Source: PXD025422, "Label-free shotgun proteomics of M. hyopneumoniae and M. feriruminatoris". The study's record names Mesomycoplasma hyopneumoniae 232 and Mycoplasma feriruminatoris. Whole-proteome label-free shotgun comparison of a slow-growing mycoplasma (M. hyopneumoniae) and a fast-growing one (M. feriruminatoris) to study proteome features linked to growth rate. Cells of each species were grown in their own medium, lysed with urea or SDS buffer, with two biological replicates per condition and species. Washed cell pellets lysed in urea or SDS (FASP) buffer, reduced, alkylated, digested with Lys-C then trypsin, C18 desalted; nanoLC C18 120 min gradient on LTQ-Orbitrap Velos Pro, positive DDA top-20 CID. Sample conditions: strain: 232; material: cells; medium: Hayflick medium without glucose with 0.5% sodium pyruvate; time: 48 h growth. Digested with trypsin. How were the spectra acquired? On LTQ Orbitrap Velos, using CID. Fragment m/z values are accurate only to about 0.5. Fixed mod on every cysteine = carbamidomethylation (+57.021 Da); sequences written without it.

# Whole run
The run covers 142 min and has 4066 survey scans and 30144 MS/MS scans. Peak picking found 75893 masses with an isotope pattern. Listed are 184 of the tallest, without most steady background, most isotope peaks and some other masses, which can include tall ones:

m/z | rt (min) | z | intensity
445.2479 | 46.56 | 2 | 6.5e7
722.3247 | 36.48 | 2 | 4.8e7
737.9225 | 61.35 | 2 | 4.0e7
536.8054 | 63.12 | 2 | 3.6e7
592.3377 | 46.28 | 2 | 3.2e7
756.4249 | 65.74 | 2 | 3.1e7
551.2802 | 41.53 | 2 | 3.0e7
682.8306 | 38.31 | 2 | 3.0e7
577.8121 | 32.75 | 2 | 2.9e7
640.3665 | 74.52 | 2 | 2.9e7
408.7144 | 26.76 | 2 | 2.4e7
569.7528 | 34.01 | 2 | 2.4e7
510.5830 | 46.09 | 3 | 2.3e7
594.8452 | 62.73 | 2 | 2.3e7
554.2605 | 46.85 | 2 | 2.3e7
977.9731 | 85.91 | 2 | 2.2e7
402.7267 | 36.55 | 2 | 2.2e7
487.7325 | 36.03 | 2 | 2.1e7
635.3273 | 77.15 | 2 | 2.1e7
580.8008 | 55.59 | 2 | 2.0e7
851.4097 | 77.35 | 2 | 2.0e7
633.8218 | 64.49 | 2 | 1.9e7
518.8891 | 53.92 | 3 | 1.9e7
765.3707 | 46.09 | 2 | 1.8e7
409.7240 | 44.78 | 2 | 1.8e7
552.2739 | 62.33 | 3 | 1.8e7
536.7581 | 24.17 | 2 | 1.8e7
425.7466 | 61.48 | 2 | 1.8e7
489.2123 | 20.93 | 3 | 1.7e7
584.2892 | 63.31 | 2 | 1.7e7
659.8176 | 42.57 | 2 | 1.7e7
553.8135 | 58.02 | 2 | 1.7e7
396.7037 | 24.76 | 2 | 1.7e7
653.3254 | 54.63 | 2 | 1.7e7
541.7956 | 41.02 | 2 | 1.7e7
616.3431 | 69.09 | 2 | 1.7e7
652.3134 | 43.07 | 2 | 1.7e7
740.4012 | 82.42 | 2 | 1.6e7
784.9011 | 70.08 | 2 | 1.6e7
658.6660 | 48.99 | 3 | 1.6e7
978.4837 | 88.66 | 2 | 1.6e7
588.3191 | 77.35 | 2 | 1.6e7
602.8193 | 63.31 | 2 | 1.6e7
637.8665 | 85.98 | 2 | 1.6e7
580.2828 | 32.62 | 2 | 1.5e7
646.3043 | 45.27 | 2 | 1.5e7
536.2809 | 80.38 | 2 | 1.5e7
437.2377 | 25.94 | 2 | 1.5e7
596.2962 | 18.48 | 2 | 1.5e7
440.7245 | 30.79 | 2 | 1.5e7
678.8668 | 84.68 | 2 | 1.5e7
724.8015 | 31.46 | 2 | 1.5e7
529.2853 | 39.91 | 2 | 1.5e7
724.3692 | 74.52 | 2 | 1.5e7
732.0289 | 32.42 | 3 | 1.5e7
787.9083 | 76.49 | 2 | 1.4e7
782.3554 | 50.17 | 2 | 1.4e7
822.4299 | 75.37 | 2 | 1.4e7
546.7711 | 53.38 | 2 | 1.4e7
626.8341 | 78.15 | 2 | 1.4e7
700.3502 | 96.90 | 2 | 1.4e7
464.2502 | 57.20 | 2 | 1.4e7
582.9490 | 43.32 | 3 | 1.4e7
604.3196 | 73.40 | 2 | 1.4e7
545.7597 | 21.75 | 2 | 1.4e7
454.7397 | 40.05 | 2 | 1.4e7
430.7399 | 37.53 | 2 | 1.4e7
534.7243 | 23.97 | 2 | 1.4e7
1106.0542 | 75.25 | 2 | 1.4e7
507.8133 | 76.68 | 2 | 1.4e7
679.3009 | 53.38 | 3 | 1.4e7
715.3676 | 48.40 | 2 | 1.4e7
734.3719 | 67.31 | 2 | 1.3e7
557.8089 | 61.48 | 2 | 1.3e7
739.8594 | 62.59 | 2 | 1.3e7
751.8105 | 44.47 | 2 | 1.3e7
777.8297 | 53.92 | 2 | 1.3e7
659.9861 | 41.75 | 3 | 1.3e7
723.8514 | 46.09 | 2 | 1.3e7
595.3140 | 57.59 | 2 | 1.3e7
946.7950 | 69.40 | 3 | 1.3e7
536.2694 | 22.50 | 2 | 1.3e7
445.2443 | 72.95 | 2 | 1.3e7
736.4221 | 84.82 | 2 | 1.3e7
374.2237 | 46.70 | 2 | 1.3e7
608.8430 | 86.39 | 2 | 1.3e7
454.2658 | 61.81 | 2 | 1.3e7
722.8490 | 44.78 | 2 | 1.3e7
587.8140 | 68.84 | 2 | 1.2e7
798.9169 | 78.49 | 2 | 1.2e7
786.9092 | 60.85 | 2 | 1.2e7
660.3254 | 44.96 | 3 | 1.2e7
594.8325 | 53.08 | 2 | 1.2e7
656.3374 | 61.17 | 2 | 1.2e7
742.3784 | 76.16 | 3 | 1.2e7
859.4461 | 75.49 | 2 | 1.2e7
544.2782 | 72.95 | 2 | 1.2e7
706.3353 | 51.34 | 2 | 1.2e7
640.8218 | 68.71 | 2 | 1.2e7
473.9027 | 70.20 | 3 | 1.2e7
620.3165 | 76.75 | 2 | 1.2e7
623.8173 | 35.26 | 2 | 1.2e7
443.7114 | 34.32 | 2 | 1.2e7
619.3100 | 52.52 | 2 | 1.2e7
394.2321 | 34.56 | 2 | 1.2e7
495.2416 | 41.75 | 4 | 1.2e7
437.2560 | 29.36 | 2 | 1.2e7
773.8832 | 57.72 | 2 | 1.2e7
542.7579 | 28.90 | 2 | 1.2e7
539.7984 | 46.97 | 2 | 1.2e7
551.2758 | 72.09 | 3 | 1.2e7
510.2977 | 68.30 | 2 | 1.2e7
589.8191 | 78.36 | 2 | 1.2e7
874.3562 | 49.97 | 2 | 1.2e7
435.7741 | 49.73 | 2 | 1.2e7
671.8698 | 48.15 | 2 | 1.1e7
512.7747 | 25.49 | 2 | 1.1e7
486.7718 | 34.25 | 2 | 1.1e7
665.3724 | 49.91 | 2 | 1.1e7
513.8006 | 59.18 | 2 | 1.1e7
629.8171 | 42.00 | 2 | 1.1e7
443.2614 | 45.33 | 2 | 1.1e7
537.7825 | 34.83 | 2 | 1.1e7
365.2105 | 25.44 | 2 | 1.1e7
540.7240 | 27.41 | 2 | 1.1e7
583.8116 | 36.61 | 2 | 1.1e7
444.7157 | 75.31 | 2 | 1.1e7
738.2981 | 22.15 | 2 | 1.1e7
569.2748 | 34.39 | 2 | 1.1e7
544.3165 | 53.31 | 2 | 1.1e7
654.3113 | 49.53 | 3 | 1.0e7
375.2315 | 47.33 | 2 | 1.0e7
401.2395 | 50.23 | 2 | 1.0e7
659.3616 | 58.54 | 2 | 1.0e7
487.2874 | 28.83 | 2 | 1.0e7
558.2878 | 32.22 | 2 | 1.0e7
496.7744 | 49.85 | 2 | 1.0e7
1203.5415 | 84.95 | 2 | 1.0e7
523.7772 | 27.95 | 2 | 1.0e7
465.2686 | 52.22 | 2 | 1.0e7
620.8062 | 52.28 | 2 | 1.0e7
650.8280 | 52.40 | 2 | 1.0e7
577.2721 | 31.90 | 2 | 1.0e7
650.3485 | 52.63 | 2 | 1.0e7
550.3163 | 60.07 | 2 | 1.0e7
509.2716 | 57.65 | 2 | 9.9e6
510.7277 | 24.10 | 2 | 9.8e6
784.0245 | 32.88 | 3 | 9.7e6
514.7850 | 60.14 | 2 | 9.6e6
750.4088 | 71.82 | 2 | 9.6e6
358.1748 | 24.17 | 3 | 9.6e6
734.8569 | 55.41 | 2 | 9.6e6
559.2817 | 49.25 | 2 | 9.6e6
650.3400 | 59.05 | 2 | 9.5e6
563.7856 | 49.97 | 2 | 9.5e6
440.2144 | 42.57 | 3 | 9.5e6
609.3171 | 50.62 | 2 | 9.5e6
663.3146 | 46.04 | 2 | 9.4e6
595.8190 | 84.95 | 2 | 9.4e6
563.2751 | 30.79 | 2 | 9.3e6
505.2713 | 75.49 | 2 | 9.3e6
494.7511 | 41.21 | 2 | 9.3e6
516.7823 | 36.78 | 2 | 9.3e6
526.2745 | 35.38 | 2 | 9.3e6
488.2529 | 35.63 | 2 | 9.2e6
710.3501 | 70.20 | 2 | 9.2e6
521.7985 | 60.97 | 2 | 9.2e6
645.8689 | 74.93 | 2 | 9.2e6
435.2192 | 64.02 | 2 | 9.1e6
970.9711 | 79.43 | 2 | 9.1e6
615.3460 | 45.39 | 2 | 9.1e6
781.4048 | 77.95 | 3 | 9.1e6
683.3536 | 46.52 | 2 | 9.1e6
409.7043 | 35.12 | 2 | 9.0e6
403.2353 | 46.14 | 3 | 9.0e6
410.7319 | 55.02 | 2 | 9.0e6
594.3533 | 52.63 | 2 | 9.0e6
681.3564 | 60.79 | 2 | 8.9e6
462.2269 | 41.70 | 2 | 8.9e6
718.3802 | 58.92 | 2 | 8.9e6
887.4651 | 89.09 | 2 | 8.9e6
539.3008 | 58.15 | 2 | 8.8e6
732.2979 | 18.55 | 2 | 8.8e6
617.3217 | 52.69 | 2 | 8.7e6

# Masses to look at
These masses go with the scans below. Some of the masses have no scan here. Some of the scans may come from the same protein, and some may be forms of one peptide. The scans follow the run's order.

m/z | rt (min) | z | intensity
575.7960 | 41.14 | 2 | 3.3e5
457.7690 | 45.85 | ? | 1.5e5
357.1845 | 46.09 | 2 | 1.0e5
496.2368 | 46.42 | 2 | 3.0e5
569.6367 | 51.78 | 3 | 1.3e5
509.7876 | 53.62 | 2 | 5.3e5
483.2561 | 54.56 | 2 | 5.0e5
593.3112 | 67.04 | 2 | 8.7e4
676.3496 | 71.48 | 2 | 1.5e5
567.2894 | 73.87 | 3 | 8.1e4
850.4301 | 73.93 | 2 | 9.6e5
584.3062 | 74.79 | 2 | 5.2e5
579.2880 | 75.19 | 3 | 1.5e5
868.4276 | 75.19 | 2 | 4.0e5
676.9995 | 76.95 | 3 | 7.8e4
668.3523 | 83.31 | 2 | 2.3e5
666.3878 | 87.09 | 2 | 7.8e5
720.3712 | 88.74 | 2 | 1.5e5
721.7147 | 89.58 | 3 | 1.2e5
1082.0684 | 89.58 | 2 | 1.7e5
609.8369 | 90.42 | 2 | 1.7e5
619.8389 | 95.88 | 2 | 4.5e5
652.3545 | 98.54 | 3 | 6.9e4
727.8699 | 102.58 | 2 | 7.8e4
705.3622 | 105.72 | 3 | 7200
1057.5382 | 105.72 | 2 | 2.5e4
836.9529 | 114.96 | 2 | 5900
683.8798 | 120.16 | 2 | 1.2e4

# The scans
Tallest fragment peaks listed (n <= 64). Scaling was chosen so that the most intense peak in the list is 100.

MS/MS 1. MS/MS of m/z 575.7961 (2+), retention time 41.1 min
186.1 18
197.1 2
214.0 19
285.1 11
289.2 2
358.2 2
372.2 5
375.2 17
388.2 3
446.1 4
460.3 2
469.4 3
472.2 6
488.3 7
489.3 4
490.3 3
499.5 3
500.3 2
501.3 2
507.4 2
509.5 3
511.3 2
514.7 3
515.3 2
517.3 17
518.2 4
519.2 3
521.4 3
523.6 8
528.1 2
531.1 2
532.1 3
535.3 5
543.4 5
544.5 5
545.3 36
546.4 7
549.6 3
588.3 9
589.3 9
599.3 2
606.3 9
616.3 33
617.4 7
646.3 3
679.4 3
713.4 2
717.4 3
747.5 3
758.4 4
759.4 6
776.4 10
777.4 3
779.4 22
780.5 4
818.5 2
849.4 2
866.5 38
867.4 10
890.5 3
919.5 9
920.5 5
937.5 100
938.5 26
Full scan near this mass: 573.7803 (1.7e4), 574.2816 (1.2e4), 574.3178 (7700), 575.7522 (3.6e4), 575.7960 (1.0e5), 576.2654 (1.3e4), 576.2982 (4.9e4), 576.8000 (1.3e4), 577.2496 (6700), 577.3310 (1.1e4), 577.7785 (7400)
Match: NVASYAGINNK 99%
Protein: ABC transporter protein (mhp625, Q5ZZT2, Mesomycoplasma hyopneumoniae)
Ions assigned: a2+ = 186.1, b2-NH3+ = 197.1, b2+ = 214.0, b3+ = 285.1, y3-NH3+ = 358.2, b4+ = 372.2, y3+ = 375.2, y4+ = 488.3, b5-H2O+ = 517.3, b5+ = 535.3, y5+ = 545.3, y5+ isotope = 546.4, b6-H2O+ = 588.3, b6-NH3+ = 589.3, y6-NH3+ = 599.3, b6+ = 606.3, y6+ = 616.3, y6+ isotope = 617.4, b7-NH3+ = 646.3, b8-H2O+ = 758.4, b8-NH3+ = 759.4, b8+ = 776.4, b8+ isotope = 777.4, y7+ = 779.4, y7+ isotope = 780.5, y8-NH3+ = 849.4, y8+ = 866.5, y8+ isotope = 867.4, b9+ = 890.5, y9-H2O+ = 919.5, y9+ = 937.5, y9+ isotope = 938.5

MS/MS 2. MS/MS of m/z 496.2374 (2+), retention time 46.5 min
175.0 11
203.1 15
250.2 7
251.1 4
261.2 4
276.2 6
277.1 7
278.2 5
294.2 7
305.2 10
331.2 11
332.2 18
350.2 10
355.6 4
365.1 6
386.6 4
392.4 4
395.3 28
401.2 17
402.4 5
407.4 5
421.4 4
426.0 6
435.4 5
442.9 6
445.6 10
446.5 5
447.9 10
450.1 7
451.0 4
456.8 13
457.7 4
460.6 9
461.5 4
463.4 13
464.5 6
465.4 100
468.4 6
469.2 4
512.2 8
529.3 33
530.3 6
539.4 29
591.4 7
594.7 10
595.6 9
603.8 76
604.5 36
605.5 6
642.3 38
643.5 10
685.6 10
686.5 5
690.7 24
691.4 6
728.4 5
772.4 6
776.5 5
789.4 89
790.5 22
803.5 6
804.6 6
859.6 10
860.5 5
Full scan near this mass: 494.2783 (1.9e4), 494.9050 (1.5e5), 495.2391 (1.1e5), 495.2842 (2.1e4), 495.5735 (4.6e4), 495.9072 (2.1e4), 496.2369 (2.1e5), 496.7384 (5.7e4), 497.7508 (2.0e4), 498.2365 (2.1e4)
Match: TTFIQHMN 99%
Protein: Energy-coupling factor transporter ATP-binding protein EcfA2 (ecfA2, Q601T6, Mesomycoplasma hyopneumoniae)
Ions assigned: a2+ = 175.0, b2+ = 203.1, b3-H2O+ = 332.2, b3+ = 350.2, y6++ = 395.3, y3+ = 401.2, y3+ isotope = 402.4, b4+ = 463.4, y4-NH3+ = 512.2, y4+ = 529.3, y4+ isotope = 530.3, b5+ = 591.4, y5+ = 642.3, y5+ isotope = 643.5, b6+ = 728.4, y6-NH3+ = 772.4, y6+ = 789.4, y6+ isotope = 790.5, b7+ = 859.6, b7+ isotope = 860.5

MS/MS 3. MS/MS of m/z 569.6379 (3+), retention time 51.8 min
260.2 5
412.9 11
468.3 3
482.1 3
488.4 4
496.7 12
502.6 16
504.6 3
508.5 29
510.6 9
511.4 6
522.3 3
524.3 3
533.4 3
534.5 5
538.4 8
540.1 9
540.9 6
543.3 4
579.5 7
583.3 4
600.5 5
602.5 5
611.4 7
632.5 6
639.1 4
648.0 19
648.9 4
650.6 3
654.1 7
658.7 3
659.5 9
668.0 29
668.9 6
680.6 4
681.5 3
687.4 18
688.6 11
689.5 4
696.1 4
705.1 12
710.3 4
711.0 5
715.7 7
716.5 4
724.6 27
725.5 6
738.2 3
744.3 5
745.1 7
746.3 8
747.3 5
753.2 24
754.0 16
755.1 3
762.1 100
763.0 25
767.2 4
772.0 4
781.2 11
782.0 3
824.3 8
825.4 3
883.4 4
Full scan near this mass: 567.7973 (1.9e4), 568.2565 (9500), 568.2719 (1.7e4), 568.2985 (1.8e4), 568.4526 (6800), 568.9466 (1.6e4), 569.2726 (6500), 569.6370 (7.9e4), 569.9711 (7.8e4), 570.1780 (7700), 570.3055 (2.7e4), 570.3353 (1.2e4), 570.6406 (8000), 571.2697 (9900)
Match: no peptide assigned

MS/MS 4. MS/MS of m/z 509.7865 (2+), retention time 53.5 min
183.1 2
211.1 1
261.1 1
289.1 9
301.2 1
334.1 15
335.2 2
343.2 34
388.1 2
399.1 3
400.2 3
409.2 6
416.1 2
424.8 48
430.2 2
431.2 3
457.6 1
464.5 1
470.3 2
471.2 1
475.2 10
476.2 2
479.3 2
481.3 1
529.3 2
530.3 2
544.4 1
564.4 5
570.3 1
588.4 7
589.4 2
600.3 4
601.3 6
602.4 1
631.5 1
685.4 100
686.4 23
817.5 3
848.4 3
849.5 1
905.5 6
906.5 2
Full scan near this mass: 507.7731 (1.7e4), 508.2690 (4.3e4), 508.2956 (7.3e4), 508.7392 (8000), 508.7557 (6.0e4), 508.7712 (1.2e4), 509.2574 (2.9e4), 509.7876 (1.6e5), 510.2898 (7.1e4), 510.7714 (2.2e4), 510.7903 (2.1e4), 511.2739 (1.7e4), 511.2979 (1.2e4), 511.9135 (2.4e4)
Match: IGYPISNVR 99%
Protein: Energy-coupling factor transporter ATP-binding protein EcfA2 (ecfA2, Q601T6, Mesomycoplasma hyopneumoniae)
Ions assigned: b3+ = 334.1, y6++ = 343.2, y7++ = 424.8, b4+ = 431.2, y4+ = 475.2, y4+ isotope = 476.2, y5+ = 588.4, y5+ isotope = 589.4, y6+ = 685.4, y6+ isotope = 686.4, y7+ = 848.4, y7+ isotope = 849.5, y8+ = 905.5, y8+ isotope = 906.5

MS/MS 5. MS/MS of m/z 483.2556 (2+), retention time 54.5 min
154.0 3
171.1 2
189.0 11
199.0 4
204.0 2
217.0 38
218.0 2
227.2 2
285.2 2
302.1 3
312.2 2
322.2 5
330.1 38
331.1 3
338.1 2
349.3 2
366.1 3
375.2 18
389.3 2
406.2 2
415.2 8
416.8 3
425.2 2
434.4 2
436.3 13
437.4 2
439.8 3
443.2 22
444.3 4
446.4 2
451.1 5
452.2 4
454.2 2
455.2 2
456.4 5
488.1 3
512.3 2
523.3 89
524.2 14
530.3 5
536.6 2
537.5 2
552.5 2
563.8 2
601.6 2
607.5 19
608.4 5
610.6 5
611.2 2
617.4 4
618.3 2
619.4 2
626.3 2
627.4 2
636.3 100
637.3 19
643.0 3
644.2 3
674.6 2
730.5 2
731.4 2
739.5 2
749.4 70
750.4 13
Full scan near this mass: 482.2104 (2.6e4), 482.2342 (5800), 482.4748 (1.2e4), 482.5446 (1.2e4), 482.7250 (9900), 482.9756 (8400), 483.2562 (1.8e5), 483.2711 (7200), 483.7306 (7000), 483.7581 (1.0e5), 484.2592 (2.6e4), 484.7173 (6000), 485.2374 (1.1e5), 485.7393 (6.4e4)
Match: SEIISNFR 99%
Protein: ABC transporter protein (mhp625, Q5ZZT2, Mesomycoplasma hyopneumoniae)
Ions assigned: a2+ = 189.0, b2-H2O+ = 199.0, b2+ = 217.0, a3+ = 302.1, y2+ = 322.2, b3+ = 330.1, y6++ = 375.2, a4+ = 415.2, b4-H2O+ = 425.2, y3+ = 436.3, y3+ isotope = 437.4, y7++ = 439.8, b4+ = 443.2, b4+ isotope = 444.3, y4+ = 523.3, y4+ isotope = 524.2, b5+ = 530.3, y5-NH3+ = 619.4, b6-NH3+ = 627.4, y5+ = 636.3, y5+ isotope = 637.3, y6+ = 749.4, y6+ isotope = 750.4

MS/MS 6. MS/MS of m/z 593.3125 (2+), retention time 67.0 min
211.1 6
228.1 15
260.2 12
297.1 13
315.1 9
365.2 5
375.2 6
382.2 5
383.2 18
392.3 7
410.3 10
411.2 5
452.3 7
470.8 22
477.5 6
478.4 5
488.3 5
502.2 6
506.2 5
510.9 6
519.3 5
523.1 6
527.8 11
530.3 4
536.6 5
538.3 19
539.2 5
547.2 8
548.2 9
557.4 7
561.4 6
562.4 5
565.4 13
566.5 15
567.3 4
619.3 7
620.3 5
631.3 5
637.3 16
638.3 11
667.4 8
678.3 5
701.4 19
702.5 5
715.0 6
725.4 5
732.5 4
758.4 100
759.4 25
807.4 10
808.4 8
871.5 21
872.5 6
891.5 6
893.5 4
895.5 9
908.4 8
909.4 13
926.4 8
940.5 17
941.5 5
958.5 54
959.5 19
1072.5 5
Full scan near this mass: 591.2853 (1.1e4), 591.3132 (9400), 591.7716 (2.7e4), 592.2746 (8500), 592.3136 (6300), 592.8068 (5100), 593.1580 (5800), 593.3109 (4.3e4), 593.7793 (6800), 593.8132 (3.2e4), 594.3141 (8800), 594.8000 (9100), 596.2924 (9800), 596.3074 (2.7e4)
Match: LNSLGYYDLK 99%
Protein: ABC transporter protein (mhp625, Q5ZZT2, Mesomycoplasma hyopneumoniae)
Ions assigned: b2-NH3+ = 211.1, b2+ = 228.1, y2+ = 260.2, b3-H2O+ = 297.1, b3+ = 315.1, y3+ = 375.2, b4-H2O+ = 410.3, y8-H2O++ = 470.8, y9-H2O++ = 527.8, y4+ = 538.3, y4+ isotope = 539.2, b6-NH3+ = 631.3, y5+ = 701.4, y5+ isotope = 702.5, y6+ = 758.4, y6+ isotope = 759.4, y7+ = 871.5, y7+ isotope = 872.5, b8-H2O+ = 908.4, b8-NH3+ = 909.4, b8+ = 926.4, y8-H2O+ = 940.5, y8+ = 958.5, y8+ isotope = 959.5, y9+ = 1072.5

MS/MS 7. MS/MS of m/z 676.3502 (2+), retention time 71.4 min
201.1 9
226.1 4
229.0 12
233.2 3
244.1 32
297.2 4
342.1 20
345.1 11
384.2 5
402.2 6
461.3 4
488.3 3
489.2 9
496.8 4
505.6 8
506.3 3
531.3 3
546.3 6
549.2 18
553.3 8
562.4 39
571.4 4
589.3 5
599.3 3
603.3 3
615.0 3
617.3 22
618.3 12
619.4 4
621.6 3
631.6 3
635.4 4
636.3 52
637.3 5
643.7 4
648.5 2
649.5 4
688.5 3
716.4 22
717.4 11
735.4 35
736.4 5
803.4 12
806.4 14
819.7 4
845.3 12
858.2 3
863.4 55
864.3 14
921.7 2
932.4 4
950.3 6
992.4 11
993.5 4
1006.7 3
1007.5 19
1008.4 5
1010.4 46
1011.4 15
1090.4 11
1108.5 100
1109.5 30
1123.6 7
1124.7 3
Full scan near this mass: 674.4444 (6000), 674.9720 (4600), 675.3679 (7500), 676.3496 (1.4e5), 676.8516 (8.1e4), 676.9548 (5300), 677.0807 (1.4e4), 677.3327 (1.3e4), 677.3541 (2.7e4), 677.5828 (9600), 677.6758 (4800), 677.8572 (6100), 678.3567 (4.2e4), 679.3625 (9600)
Match: DIIFGAVSM(ox)GTPK 99%
Protein: Energy-coupling factor transporter ATP-binding protein EcfA2 (ecfA2, Q601T6, Mesomycoplasma hyopneumoniae)
Ions assigned: a2+ = 201.1, y2-H2O+ = 226.1, b2+ = 229.0, y2+ = 244.1, b3+ = 342.1, y3+ = 345.1, y4-H2O+ = 384.2, y4+ = 402.2, a4+ = 461.3, b4+ = 489.2, y10++ = 505.6, b5+ = 546.3, y5+ = 549.2, y11-H2O++ = 553.3, y11++ = 562.4, a6+ = 589.3, b6-H2O+ = 599.3, b6+ = 617.3, y6+ = 636.3, y6+ isotope = 637.3, b7+ = 716.4, b7+ isotope = 717.4, y7+ = 735.4, y7+ isotope = 736.4, b8+ = 803.4, y8+ = 806.4, y9-H2O+ = 845.3, y9+ = 863.4, y9+ isotope = 864.3, b9-H2O+ = 932.4, b9+ = 950.3, y10-H2O+ = 992.4, b10+ = 1007.5, b10+ isotope = 1008.4, y10+ = 1010.4, y10+ isotope = 1011.4, b11-H2O+ = 1090.4, b11+ = 1108.5, b11+ isotope = 1109.5, y11+ = 1123.6, y11+ isotope = 1124.7

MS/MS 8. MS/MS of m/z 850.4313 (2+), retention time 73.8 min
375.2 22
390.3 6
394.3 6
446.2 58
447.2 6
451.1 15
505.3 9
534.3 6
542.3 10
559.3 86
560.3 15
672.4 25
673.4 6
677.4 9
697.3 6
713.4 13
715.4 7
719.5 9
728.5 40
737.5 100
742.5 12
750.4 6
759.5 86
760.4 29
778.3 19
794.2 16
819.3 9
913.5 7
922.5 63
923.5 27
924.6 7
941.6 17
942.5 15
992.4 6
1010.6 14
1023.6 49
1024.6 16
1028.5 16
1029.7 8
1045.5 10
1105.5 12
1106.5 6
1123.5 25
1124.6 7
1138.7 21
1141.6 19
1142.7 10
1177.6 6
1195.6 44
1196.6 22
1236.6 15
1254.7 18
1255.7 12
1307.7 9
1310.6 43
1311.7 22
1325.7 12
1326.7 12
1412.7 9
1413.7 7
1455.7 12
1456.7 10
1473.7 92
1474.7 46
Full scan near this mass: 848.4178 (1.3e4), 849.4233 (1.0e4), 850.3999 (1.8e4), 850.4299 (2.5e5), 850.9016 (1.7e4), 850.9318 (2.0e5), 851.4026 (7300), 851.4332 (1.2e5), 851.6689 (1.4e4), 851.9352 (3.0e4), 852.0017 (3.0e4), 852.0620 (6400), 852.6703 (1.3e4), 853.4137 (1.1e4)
Match: IIYDGDTYSILANNK 99%
Protein: Energy-coupling factor transporter ATP-binding protein EcfA2 (ecfA2, Q601T6, Mesomycoplasma hyopneumoniae)
Ions assigned: y3+ = 375.2, b3+ = 390.3, y4+ = 446.2, y4+ isotope = 447.2, b4+ = 505.3, a5+ = 534.3, y5-NH3+ = 542.3, y5+ = 559.3, y5+ isotope = 560.3, y6+ = 672.4, y6+ isotope = 673.4, b6+ = 677.4, y13-H2O++ = 728.5, y13++ = 737.5, y7-NH3+ = 742.5, a7+ = 750.4, y7+ = 759.5, y7+ isotope = 760.4, b7+ = 778.3, y14++ = 794.2, a8+ = 913.5, y8+ = 922.5, b8+ = 941.6, y9+ = 1023.6, y9+ isotope = 1024.6, b9+ = 1028.5, b9+ isotope = 1029.7, b10-H2O+ = 1123.5, b10-H2O+ isotope = 1124.6, y10+ = 1138.7, b10+ = 1141.6, b10+ isotope = 1142.7, y11-H2O+ = 1177.6, y11+ = 1195.6, y11+ isotope = 1196.6, b11-H2O+ = 1236.6, b11+ = 1254.7, b11+ isotope = 1255.7, b12-H2O+ = 1307.7, y12+ = 1310.6, y12+ isotope = 1311.7, b12+ = 1325.7, y13-H2O+ = 1455.7, y13+ = 1473.7, y13+ isotope = 1474.7

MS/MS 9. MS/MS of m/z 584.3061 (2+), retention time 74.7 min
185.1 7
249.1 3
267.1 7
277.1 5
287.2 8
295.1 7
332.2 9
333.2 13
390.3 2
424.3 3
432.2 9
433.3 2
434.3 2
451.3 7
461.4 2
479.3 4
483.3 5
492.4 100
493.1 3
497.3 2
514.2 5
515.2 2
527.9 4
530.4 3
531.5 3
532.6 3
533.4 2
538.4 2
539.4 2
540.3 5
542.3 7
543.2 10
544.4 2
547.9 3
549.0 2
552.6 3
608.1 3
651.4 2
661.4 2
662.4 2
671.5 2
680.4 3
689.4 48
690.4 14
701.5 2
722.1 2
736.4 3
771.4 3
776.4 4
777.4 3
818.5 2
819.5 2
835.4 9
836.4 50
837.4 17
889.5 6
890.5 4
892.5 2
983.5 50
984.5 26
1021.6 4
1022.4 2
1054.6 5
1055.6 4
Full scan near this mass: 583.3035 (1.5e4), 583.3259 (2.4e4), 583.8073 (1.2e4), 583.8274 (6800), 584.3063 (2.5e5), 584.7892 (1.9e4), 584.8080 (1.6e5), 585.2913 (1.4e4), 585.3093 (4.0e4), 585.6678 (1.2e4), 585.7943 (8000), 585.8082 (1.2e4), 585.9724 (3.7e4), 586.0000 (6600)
Match: LAFFEQVGEK 99%
Protein: ABC transporter protein (mhp625, Q5ZZT2, Mesomycoplasma hyopneumoniae)
Ions assigned: b2+ = 185.1, b3+ = 332.2, y3+ = 333.2, y4+ = 432.2, y4+ isotope = 433.3, a4+ = 451.3, b4-H2O+ = 461.4, b4+ = 479.3, y8++ = 492.4, y5-H2O+ = 542.3, y5-NH3+ = 543.2, y5-NH3+ isotope = 544.4, y6+ = 689.4, y6+ isotope = 690.4, b6+ = 736.4, y7-NH3+ = 819.5, b7+ = 835.4, y7+ = 836.4, y7+ isotope = 837.4, b8+ = 892.5, y8+ = 983.5, y8+ isotope = 984.5, b9+ = 1021.6, b9+ isotope = 1022.4, y9+ = 1054.6, y9+ isotope = 1055.6

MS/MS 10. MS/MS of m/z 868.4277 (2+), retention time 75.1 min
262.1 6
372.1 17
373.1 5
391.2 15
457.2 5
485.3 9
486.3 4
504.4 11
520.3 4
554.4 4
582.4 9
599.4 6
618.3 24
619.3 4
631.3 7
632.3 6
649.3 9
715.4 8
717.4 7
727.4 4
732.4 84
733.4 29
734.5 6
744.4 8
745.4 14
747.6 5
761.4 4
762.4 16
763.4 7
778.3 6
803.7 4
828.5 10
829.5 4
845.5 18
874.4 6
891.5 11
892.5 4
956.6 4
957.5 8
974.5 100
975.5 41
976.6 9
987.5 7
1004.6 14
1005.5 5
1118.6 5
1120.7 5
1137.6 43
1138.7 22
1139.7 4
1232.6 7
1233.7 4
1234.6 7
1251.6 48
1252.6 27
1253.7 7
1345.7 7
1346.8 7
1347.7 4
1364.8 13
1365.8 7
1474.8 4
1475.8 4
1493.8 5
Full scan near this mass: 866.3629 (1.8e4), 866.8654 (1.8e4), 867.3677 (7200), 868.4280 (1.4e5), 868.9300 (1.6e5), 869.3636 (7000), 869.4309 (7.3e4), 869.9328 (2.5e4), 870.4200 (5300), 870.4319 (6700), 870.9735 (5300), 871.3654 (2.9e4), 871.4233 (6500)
Match: IEEINYEINNLESR 99%
Protein: ABC transporter protein (mhp625, Q5ZZT2, Mesomycoplasma hyopneumoniae)
Ions assigned: y2+ = 262.1, b3+ = 372.1, b3+ isotope = 373.1, y3+ = 391.2, a4+ = 457.2, b4+ = 485.3, y4+ = 504.4, b5-NH3+ = 582.4, b5+ = 599.4, y5+ = 618.3, y5+ isotope = 619.3, y6-NH3+ = 715.4, y6+ = 732.4, y6+ isotope = 733.4, b6-H2O+ = 744.4, b6-NH3+ = 745.4, y12++ = 747.6, b6+ = 762.4, b6+ isotope = 763.4, y7-NH3+ = 828.5, y7-NH3+ isotope = 829.5, y7+ = 845.5, b7-NH3+ = 874.4, b7+ = 891.5, b7+ isotope = 892.5, y8-H2O+ = 956.6, y8-NH3+ = 957.5, y8+ = 974.5, y8+ isotope = 975.5, b8-NH3+ = 987.5, b8+ = 1004.6, b8+ isotope = 1005.5, b9+ = 1118.6, y9+ = 1137.6, y9+ isotope = 1138.7, b10+ = 1232.6, y10-NH3+ = 1234.6, y10+ = 1251.6, y10+ isotope = 1252.6, b11+ = 1345.7, y11+ = 1364.8, y11+ isotope = 1365.8, b12+ = 1474.8, y12+ = 1493.8

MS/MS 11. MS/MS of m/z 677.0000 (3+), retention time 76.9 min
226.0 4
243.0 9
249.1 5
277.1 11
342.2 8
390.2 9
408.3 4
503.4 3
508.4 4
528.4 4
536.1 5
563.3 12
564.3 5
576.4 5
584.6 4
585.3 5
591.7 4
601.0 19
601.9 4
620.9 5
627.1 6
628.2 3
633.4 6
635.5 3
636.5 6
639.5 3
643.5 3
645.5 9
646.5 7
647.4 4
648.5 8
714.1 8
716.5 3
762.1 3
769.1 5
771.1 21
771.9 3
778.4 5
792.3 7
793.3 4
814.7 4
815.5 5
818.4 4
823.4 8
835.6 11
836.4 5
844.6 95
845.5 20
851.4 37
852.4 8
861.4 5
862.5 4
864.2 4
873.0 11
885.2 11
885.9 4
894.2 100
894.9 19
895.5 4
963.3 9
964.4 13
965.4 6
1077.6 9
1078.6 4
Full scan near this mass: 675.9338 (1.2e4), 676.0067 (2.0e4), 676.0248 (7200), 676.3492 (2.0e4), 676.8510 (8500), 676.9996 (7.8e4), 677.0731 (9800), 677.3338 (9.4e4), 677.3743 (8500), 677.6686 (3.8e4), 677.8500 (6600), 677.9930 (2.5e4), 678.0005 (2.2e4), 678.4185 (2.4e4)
Match: unassigned

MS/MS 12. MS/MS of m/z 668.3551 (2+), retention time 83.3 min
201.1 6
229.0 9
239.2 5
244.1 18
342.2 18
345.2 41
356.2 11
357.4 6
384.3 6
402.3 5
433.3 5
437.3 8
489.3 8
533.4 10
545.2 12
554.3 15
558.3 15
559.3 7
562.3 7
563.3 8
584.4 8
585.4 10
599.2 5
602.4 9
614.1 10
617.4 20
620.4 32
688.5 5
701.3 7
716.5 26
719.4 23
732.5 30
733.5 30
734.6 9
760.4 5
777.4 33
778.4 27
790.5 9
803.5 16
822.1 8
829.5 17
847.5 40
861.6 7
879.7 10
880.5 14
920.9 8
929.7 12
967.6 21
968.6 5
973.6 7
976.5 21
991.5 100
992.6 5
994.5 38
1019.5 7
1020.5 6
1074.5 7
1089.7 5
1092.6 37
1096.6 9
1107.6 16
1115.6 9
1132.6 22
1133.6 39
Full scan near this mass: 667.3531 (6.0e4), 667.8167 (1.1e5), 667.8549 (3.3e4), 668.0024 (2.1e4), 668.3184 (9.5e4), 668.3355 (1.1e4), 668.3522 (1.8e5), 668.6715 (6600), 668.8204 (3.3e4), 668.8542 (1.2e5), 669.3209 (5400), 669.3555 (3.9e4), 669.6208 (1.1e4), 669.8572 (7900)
Relative to scan 7, the neutral mass is about 15.99 Da lighter. Shared peaks include scan 7's b3+, b4+, b6+, b7+, b8+, y2+, y3+ and y4+. Moved by the same mass: that scan's b10+ to 991.5, b11+ to 1092.6, y5+ to 533.4, y6+ to 620.4, y7+ to 719.4.
Match: DIIFGAVSMGTPK 99%
Protein: Energy-coupling factor transporter ATP-binding protein EcfA2 (ecfA2, Q601T6, Mesomycoplasma hyopneumoniae)
Ions assigned: a2+ = 201.1, y2+ = 244.1, b3+ = 342.2, y3+ = 345.2, y4-H2O+ = 384.3, y4+ = 402.3, b4+ = 489.3, y5+ = 533.4, y11++ = 554.3, b6+ = 617.4, y6+ = 620.4, a7+ = 688.5, y7-H2O+ = 701.3, b7+ = 716.5, y7+ = 719.4, y8+ = 790.5, b8+ = 803.5, y9-H2O+ = 829.5, y9+ = 847.5, b10-H2O+ = 973.6, y10-H2O+ = 976.5, b10+ = 991.5, b10+ isotope = 992.6, y10+ = 994.5, b11-H2O+ = 1074.5, y11-H2O+ = 1089.7, b11+ = 1092.6, y11+ = 1107.6

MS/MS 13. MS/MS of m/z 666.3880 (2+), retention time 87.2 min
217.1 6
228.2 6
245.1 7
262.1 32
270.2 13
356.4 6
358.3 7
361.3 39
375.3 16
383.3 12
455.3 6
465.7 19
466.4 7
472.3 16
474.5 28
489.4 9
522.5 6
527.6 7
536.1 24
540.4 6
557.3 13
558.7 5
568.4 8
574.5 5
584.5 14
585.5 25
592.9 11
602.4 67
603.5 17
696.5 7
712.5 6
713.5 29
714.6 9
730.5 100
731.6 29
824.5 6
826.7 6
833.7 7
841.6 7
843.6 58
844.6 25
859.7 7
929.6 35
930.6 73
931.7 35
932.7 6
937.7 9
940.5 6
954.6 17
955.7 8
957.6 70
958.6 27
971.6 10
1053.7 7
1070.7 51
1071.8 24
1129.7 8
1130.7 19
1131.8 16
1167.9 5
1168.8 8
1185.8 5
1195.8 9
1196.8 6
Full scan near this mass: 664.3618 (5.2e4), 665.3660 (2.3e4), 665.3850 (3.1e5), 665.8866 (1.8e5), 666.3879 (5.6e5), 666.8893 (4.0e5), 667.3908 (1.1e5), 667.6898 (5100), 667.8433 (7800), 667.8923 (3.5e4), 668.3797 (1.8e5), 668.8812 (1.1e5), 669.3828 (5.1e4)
Match: FNLNLQQITLK 99%
Protein: Large ribosomal subunit protein bL28 (rpmB, Q601E3, Mesomycoplasma hyopneumoniae)
Ions assigned: b2-NH3+ = 245.1, b2+ = 262.1, b3-NH3+ = 358.3, y3+ = 361.3, b3+ = 375.3, b4-NH3+ = 472.3, y4+ = 474.5, b4+ = 489.4, y9++ = 536.1, a5+ = 574.5, y5-H2O+ or b5-H2O+ = 584.5, y5-NH3+ or b5-NH3+ = 585.5, y10++ = 592.9, y5+ or b5+ = 602.4, b6-NH3+ or y6-NH3+ = 713.5, y6+ = 730.5, y6+ isotope = 731.6, b7-NH3+ = 841.6, y7+ = 843.6, y7+ isotope = 844.6, y8-NH3+ = 940.5, b8-NH3+ = 954.6, b8-NH3+ isotope = 955.7, y8+ = 957.6, y8+ isotope = 958.6, b8+ = 971.6, y9-NH3+ = 1053.7, y9+ = 1070.7, y9+ isotope = 1071.8, b10+ = 1185.8

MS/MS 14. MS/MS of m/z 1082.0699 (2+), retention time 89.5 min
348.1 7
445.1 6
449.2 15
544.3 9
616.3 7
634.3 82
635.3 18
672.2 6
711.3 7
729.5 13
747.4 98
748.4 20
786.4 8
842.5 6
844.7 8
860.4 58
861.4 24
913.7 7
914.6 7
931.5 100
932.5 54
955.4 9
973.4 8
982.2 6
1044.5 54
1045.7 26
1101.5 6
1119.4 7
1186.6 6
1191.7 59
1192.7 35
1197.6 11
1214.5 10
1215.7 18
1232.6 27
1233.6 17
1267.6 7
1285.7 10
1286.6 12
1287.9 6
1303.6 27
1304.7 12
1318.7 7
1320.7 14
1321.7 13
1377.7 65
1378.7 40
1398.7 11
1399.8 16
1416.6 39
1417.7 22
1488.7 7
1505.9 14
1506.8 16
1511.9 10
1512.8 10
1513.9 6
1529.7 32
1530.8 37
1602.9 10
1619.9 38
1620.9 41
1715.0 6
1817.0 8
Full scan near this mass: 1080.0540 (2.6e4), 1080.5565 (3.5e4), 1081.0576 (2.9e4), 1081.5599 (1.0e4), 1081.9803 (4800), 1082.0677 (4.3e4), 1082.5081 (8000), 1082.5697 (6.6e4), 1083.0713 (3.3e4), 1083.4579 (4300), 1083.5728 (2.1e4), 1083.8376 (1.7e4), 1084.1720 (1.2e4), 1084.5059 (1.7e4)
Match: VTTEINQGEFIAIIGQTGSGK 99%
Protein: Energy-coupling factor transporter ATP-binding protein EcfA2 (ecfA2, Q601T6, Mesomycoplasma hyopneumoniae)
Ions assigned: y4+ = 348.1, y5+ = 449.2, b5+ = 544.3, y7-H2O+ = 616.3, y7+ = 634.3, y7+ isotope = 635.3, y8+ = 747.4, y8+ isotope = 748.4, b7+ = 786.4, y9-H2O+ = 842.5, y9+ = 860.4, y9+ isotope = 861.4, y10-NH3+ = 914.6, y10+ = 931.5, y10+ isotope = 932.5, b9-NH3+ = 955.4, y19++ = 982.2, y11+ = 1044.5, y11+ isotope = 1045.7, b10-H2O+ = 1101.5, b10+ = 1119.4, y12+ = 1191.7, y12+ isotope = 1192.7, b11-H2O+ = 1214.5, b11+ = 1232.6, b11+ isotope = 1233.6, b12-H2O+ = 1285.7, b12-NH3+ = 1286.6, b12+ = 1303.6, b12+ isotope = 1304.7, y13+ = 1320.7, y13+ isotope = 1321.7, y14+ = 1377.7, y14+ isotope = 1378.7, b13-H2O+ = 1398.7, b13+ = 1416.6, b13+ isotope = 1417.7, y15-NH3+ = 1488.7, y15+ = 1505.9, y15+ isotope = 1506.8, b14-H2O+ = 1511.9, b14+ = 1529.7, b14+ isotope = 1530.8, y16+ = 1619.9, y16+ isotope = 1620.9

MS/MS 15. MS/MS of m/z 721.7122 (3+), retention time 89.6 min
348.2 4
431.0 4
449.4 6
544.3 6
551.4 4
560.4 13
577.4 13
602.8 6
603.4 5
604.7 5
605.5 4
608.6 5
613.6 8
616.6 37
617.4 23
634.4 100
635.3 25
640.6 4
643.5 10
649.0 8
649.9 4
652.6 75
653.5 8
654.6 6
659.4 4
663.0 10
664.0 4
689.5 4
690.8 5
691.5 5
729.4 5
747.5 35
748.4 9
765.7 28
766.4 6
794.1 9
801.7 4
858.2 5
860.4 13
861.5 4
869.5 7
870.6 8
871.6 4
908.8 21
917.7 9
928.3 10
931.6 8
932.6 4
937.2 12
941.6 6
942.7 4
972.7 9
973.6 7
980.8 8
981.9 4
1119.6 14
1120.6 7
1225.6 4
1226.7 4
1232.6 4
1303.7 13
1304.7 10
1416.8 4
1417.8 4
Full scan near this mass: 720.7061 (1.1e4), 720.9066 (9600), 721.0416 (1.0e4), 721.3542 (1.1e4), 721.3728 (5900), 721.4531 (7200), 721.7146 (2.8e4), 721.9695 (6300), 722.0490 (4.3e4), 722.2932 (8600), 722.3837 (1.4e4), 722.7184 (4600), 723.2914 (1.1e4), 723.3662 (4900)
Same neutral mass as scan 14, at another charge and at about the same time. The peaks in common include scan 14's b12+, b13+, y4+, y5+, y7+, y8+, y9+ and y10+.
Match: VTTEINQGEFIAIIGQTGSGK 99%
Protein: Energy-coupling factor transporter ATP-binding protein EcfA2 (ecfA2, Q601T6, Mesomycoplasma hyopneumoniae)
Ions assigned: y4+ = 348.2, y9++ = 431.0, y5+ = 449.4, b5+ = 544.3, b10-H2O++ = 551.4, b10++ or y6-NH3+ = 560.4, y6+ = 577.4, b11++ = 616.6, y7+ = 634.4, y7+ isotope = 635.3, b12-H2O++ = 643.5, b12++ = 652.6, y14++ = 689.5, y8-H2O+ = 729.4, y8+ = 747.5, y8+ isotope = 748.4, b14++ = 765.7, b15++ = 794.1, y9+ = 860.4, y9+ isotope = 861.5, b17++ = 908.8, b18-H2O++ = 928.3, y10+ = 931.6, y10+ isotope = 932.6, b18++ = 937.2, b9+ = 972.7, b9+ isotope = 973.6, b19++ = 980.8, b10+ = 1119.6, b10+ isotope = 1120.6, b11+ = 1232.6, b12+ = 1303.7, b12+ isotope = 1304.7, b13+ = 1416.8, b13+ isotope = 1417.8

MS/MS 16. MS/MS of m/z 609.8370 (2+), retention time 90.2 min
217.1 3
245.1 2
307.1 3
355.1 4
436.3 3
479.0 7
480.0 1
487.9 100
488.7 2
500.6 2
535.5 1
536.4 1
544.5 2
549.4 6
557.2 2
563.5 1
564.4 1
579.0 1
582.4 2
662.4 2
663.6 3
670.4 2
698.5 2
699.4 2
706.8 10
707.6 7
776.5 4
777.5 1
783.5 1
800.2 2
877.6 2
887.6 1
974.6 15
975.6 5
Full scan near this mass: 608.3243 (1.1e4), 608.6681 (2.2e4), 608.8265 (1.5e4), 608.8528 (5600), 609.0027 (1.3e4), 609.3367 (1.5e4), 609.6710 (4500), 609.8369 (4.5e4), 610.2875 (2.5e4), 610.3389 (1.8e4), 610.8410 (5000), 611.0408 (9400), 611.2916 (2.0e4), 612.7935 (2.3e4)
Match: MLPTNLLNFR 99%
Protein: Energy-coupling factor transporter ATP-binding protein EcfA2 (ecfA2, Q601T6, Mesomycoplasma hyopneumoniae)
Ions assigned: a2+ = 217.1, y3+ = 436.3, y8++ = 487.9, y9++ = 544.5, y4+ = 549.4, b5+ = 557.2, y5+ = 662.4, b6+ = 670.4, y6+ = 776.5, y6+ isotope = 777.5, b7+ = 783.5, y8+ = 974.6, y8+ isotope = 975.6

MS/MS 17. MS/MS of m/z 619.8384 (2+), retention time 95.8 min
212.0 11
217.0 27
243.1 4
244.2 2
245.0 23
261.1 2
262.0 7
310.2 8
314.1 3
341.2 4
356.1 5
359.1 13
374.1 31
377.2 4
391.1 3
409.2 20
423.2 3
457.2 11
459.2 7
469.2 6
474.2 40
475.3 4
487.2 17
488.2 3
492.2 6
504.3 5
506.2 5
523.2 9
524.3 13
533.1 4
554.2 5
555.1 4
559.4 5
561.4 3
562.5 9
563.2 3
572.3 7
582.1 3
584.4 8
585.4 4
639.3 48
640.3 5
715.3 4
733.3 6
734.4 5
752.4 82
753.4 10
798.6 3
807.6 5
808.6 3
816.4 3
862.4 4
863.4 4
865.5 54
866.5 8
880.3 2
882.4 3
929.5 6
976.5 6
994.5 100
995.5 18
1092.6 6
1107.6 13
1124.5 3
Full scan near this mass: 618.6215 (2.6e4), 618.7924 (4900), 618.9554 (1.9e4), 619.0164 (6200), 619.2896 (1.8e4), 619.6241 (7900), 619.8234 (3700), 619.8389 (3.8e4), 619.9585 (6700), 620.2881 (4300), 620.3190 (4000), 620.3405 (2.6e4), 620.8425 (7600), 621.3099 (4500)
Match: MLEILDTLYK 99%
Protein: Energy-coupling factor transporter ATP-binding protein EcfA2 (ecfA2, Q601T6, Mesomycoplasma hyopneumoniae)
Ions assigned: a2+ = 217.0, b2+ = 245.0, y2+ = 310.2, b3-H2O+ = 356.1, b3+ = 374.1, y3+ = 423.2, a4+ = 459.2, b4-H2O+ = 469.2, b4+ = 487.2, b4+ isotope = 488.2, y4-H2O+ = 506.2, y4+ = 524.3, a5+ = 572.3, y5+ = 639.3, y5+ isotope = 640.3, b6+ = 715.3, y6+ = 752.4, y6+ isotope = 753.4, b7+ = 816.4, y7+ = 865.5, y7+ isotope = 866.5, b8+ = 929.5, y8-H2O+ = 976.5, y8+ = 994.5, y8+ isotope = 995.5, b9+ = 1092.6, y9+ = 1107.6

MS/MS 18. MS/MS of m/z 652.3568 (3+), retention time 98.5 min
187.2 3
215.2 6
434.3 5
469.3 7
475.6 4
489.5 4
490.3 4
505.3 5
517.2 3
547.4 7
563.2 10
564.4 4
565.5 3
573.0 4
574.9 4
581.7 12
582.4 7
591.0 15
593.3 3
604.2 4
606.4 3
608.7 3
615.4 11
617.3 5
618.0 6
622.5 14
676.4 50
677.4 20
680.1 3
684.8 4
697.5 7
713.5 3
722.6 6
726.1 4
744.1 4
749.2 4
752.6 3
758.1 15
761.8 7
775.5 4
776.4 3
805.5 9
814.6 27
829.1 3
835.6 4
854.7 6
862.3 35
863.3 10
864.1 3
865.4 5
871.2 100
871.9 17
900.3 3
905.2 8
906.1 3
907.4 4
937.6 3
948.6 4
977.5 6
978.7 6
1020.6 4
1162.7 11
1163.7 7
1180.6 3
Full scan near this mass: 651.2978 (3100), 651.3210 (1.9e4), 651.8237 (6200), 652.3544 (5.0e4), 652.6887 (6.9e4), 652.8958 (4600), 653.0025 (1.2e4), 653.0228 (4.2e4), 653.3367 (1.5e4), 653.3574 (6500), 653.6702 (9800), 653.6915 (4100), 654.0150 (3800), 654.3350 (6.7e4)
Match: TIILATHDLDSVLEWTK 99%
Protein: Energy-coupling factor transporter ATP-binding protein EcfA2 (ecfA2, Q601T6, Mesomycoplasma hyopneumoniae)
Ions assigned: a2+ = 187.2, b2+ = 215.2, y3+ = 434.3, b10++ = 547.4, y4+ = 563.2, y4+ isotope = 564.4, b11-H2O++ = 581.7, b11++ = 591.0, y5+ = 676.4, y5+ isotope = 677.4, y13++ = 758.1, y6+ = 775.5, y14-H2O++ = 805.5, y14++ = 814.6, y7+ = 862.3, y7+ isotope = 863.3, b8+ = 865.4, y15++ = 871.2, y8+ = 977.5, b11-H2O+ = 1162.7, b11-H2O+ isotope = 1163.7, b11+ = 1180.6

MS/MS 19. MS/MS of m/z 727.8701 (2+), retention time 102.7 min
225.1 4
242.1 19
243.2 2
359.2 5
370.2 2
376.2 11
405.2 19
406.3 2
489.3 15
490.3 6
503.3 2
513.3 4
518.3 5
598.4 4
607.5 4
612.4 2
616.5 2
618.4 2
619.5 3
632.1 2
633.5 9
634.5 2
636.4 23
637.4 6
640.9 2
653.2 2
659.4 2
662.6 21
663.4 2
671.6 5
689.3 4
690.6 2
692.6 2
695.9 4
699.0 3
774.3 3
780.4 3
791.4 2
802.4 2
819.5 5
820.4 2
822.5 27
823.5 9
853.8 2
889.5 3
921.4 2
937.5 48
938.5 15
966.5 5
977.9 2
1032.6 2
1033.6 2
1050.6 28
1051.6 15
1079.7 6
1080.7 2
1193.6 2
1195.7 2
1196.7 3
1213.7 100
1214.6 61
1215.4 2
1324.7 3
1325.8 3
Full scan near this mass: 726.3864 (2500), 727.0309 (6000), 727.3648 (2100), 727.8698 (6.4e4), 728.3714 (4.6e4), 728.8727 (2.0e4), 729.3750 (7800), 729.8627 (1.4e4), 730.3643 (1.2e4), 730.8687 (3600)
Match: IQYLDWFLNDK 99%
Protein: ABC transporter protein (mhp625, Q5ZZT2, Mesomycoplasma hyopneumoniae)
Ions assigned: b2-NH3+ = 225.1, b2+ = 242.1, y3-NH3+ = 359.2, y3+ = 376.2, b3+ = 405.2, b3+ isotope = 406.3, y4+ = 489.3, b4+ = 518.3, y9++ = 607.5, y5-H2O+ = 618.4, b5+ = 633.5, b5+ isotope = 634.5, y5+ = 636.4, y5+ isotope = 637.4, y10-H2O++ = 662.6, y10++ = 671.6, b6-NH3+ = 802.4, b6+ = 819.5, b6+ isotope = 820.4, y6+ = 822.5, y6+ isotope = 823.5, y7+ = 937.5, y7+ isotope = 938.5, b7+ = 966.5, y8-H2O+ = 1032.6, y8+ = 1050.6, y8+ isotope = 1051.6, b8+ = 1079.7, b8+ isotope = 1080.7, b9+ = 1193.6, y9-NH3+ = 1196.7, y9+ = 1213.7, y9+ isotope = 1214.6, y10-NH3+ = 1324.7

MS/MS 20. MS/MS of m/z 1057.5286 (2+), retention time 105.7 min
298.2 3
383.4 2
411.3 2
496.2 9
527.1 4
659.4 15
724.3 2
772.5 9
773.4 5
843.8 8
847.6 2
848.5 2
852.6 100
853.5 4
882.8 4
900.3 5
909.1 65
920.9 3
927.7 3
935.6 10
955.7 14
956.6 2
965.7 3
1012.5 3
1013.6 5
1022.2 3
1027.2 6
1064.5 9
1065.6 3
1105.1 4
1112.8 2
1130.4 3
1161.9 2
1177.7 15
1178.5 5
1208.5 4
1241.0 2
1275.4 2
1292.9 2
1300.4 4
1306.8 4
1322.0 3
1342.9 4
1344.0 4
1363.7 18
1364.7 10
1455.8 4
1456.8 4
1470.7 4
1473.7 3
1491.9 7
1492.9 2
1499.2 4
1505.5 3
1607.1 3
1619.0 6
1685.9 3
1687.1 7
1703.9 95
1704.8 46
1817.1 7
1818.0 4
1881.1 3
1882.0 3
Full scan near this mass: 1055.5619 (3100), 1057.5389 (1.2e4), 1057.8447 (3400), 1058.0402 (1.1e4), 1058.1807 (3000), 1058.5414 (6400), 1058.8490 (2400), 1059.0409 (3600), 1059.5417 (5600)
Match: ALLLPDQGEIEYLYFDSK 90%
Protein: Energy-coupling factor transporter ATP-binding protein EcfA2 (ecfA2, Q601T6, Mesomycoplasma hyopneumoniae)
Ions assigned: b3+ = 298.2, a4+ = 383.4, b4+ = 411.3, y4+ = 496.2, y5+ = 659.4, y6+ = 772.5, y6+ isotope = 773.4, y14-H2O++ = 843.8, y14++ = 852.6, y15++ = 909.1, y7+ = 935.6, y16++ = 965.7, y17++ = 1022.2, y8+ = 1064.5, y8+ isotope = 1065.6, b11-H2O+ = 1161.9, y9+ = 1177.7, y10+ = 1306.8, b12+ = 1342.9, y11+ = 1363.7, y11+ isotope = 1364.7, b13+ = 1455.8, b13+ isotope = 1456.8, y12-H2O+ = 1473.7, y12+ = 1491.9, y12+ isotope = 1492.9, b14+ = 1619.0, y14-H2O+ = 1685.9, y14+ = 1703.9, y14+ isotope = 1704.8, y15+ = 1817.1, y15+ isotope = 1818.0, b16+ = 1881.1, b16+ isotope = 1882.0

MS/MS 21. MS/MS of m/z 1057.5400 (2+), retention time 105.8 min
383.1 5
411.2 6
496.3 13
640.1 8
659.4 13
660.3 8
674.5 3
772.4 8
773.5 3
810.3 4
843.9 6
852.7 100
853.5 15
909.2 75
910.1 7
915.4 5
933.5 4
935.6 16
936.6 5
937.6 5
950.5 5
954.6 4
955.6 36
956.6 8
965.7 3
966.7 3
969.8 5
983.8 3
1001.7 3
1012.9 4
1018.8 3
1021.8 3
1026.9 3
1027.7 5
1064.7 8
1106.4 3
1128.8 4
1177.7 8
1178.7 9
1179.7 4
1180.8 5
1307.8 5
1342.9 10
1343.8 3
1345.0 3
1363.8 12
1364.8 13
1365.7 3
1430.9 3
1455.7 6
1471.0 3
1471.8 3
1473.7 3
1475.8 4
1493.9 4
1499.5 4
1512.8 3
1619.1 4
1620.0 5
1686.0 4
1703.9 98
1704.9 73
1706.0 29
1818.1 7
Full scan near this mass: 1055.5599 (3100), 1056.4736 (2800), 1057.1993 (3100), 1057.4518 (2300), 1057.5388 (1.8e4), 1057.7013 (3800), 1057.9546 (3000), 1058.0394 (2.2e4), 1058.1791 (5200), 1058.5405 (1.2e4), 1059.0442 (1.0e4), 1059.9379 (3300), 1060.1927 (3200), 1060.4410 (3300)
The same precursor as scan 20 and at about the same time. Shared peaks include that scan's y7+, y8+, y9+, y11+, y14+, y14++, y15++ and y16++.
Match: ALLLPDQGEIEYLYFDSK 99%
Protein: Energy-coupling factor transporter ATP-binding protein EcfA2 (ecfA2, Q601T6, Mesomycoplasma hyopneumoniae)
Ions assigned: b4+ = 411.2, y4+ = 496.3, y5+ = 659.4, y6+ = 772.4, y6+ isotope = 773.5, y14++ = 852.7, y15++ = 909.2, y7+ = 935.6, y7+ isotope = 936.6, b9+ = 937.6, y16++ = 965.7, y8+ = 1064.7, y9+ = 1177.7, b12+ = 1342.9, b12+ isotope = 1343.8, y11+ = 1363.8, y12-H2O+ = 1473.7, b14+ = 1619.1, y14-H2O+ = 1686.0, y14+ = 1703.9, y14+ isotope = 1704.9

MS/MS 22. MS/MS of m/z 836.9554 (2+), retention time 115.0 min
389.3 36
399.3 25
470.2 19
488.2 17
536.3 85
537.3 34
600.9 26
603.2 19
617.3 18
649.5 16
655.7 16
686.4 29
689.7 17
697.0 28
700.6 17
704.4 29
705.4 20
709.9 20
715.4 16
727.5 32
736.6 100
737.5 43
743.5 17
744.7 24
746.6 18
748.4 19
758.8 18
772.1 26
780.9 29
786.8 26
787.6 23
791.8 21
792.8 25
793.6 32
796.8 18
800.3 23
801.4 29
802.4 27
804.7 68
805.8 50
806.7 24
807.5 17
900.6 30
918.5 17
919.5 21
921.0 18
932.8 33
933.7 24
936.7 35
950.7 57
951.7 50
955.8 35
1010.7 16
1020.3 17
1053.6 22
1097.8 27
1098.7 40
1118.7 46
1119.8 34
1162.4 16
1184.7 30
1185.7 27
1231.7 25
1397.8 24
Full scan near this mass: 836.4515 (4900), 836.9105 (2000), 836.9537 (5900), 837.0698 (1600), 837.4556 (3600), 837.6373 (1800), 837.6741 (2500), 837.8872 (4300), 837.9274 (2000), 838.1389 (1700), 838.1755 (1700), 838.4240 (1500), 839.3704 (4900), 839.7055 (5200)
Match: SISEASFLTSIFLTR isolated at M+1 98%
Protein: ABC transporter protein (mhp625, Q5ZZT2, Mesomycoplasma hyopneumoniae)
Ions assigned: y3+ = 389.3, b4-H2O+ = 399.3, b5-H2O+ = 470.2, b5+ = 488.2, y4+ = 536.3, y4+ isotope = 537.3, y5+ = 649.5, b7-H2O+ = 704.4, y6+ = 736.6, y6+ isotope = 737.5, b9-H2O+ = 918.5, b9+ = 936.7, y8+ = 950.7, y9+ = 1097.8, b11-H2O+ = 1118.7, b11-H2O+ isotope = 1119.8, y10+ = 1184.7, y10+ isotope = 1185.7

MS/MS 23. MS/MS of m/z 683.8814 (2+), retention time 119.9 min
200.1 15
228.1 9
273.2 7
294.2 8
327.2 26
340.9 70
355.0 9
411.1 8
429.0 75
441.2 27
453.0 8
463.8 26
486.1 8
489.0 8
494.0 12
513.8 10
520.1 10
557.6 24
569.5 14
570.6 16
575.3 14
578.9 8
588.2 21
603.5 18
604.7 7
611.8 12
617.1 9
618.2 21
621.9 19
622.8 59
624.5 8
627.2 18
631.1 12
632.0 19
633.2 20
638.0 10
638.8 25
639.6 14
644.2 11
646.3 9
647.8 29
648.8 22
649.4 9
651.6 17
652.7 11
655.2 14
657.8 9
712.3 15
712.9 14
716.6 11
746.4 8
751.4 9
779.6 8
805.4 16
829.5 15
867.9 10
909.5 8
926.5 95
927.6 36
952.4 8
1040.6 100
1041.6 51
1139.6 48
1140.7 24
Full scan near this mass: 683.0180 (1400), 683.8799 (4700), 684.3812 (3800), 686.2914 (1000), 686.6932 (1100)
Match: NLVNPLQFFFK 99%
Protein: ABC transporter protein (mhp625, Q5ZZT2, Mesomycoplasma hyopneumoniae)
Ions assigned: a2+ = 200.1, b2+ = 228.1, y2+ = 294.2, b3+ = 327.2, y3+ or b4+ = 441.2, y7++ = 463.8, y4+ = 588.2, y5+ = 716.6, b7+ = 779.6, y6+ = 829.5, y7+ = 926.5, y7+ isotope = 927.6, y8+ = 1040.6, y8+ isotope = 1041.6, y9+ = 1139.6, y9+ isotope = 1140.7

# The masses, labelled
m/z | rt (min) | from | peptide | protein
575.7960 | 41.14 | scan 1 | NVASYAGINNK | mhp625
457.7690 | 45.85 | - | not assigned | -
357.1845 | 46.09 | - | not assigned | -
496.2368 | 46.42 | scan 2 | TTFIQHMN | ecfA2
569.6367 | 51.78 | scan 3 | not assigned | -
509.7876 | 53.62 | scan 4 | IGYPISNVR | ecfA2
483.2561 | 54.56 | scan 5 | SEIISNFR | mhp625
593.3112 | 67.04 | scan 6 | LNSLGYYDLK | mhp625
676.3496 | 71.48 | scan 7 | DIIFGAVSM(ox)GTPK | ecfA2
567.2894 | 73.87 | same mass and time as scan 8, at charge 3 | IIYDGDTYSILANNK | ecfA2
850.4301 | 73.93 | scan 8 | IIYDGDTYSILANNK | ecfA2
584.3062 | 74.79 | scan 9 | LAFFEQVGEK | mhp625
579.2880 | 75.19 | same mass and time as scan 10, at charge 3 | IEEINYEINNLESR | mhp625
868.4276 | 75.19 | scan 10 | IEEINYEINNLESR | mhp625
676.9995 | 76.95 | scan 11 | not assigned | -
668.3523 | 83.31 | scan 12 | DIIFGAVSMGTPK | ecfA2
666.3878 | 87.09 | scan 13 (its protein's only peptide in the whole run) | FNLNLQQITLK | rpmB (rests on one peptide)
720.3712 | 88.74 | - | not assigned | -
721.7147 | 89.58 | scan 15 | VTTEINQGEFIAIIGQTGSGK | ecfA2
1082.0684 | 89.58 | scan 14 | VTTEINQGEFIAIIGQTGSGK | ecfA2
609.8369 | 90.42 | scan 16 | MLPTNLLNFR | ecfA2
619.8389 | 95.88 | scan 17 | MLEILDTLYK | ecfA2
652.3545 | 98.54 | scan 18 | TIILATHDLDSVLEWTK | ecfA2
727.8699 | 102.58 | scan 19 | IQYLDWFLNDK | mhp625
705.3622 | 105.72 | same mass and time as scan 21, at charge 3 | ALLLPDQGEIEYLYFDSK | ecfA2
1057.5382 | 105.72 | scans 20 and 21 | ALLLPDQGEIEYLYFDSK | ecfA2
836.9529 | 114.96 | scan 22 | SISEASFLTSIFLTR isolated at M+1 | mhp625
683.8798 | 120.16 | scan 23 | NLVNPLQFFFK | mhp625

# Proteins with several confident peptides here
- Scans 1, 5, 6, 9, 10, 19, 22 and 23: 8 peptides of ABC transporter protein (mhp625, Q5ZZT2, Mesomycoplasma hyopneumoniae). These scans cover residues 4-14, 195-209, 247-257, 414-427, 429-439, 501-510, 518-527 and 549-556 of its 570 residues.
- Scans 2, 4, 7, 8, 12, 14, 15, 16, 17, 18, 20 and 21: 9 peptides of Energy-coupling factor transporter ATP-binding protein EcfA2 (ecfA2, Q601T6, Mesomycoplasma hyopneumoniae). These scans cover residues 26-72, 119-131, 197-206, 210-226, 236-250, 257-266 and 272-280 of its 300 residues.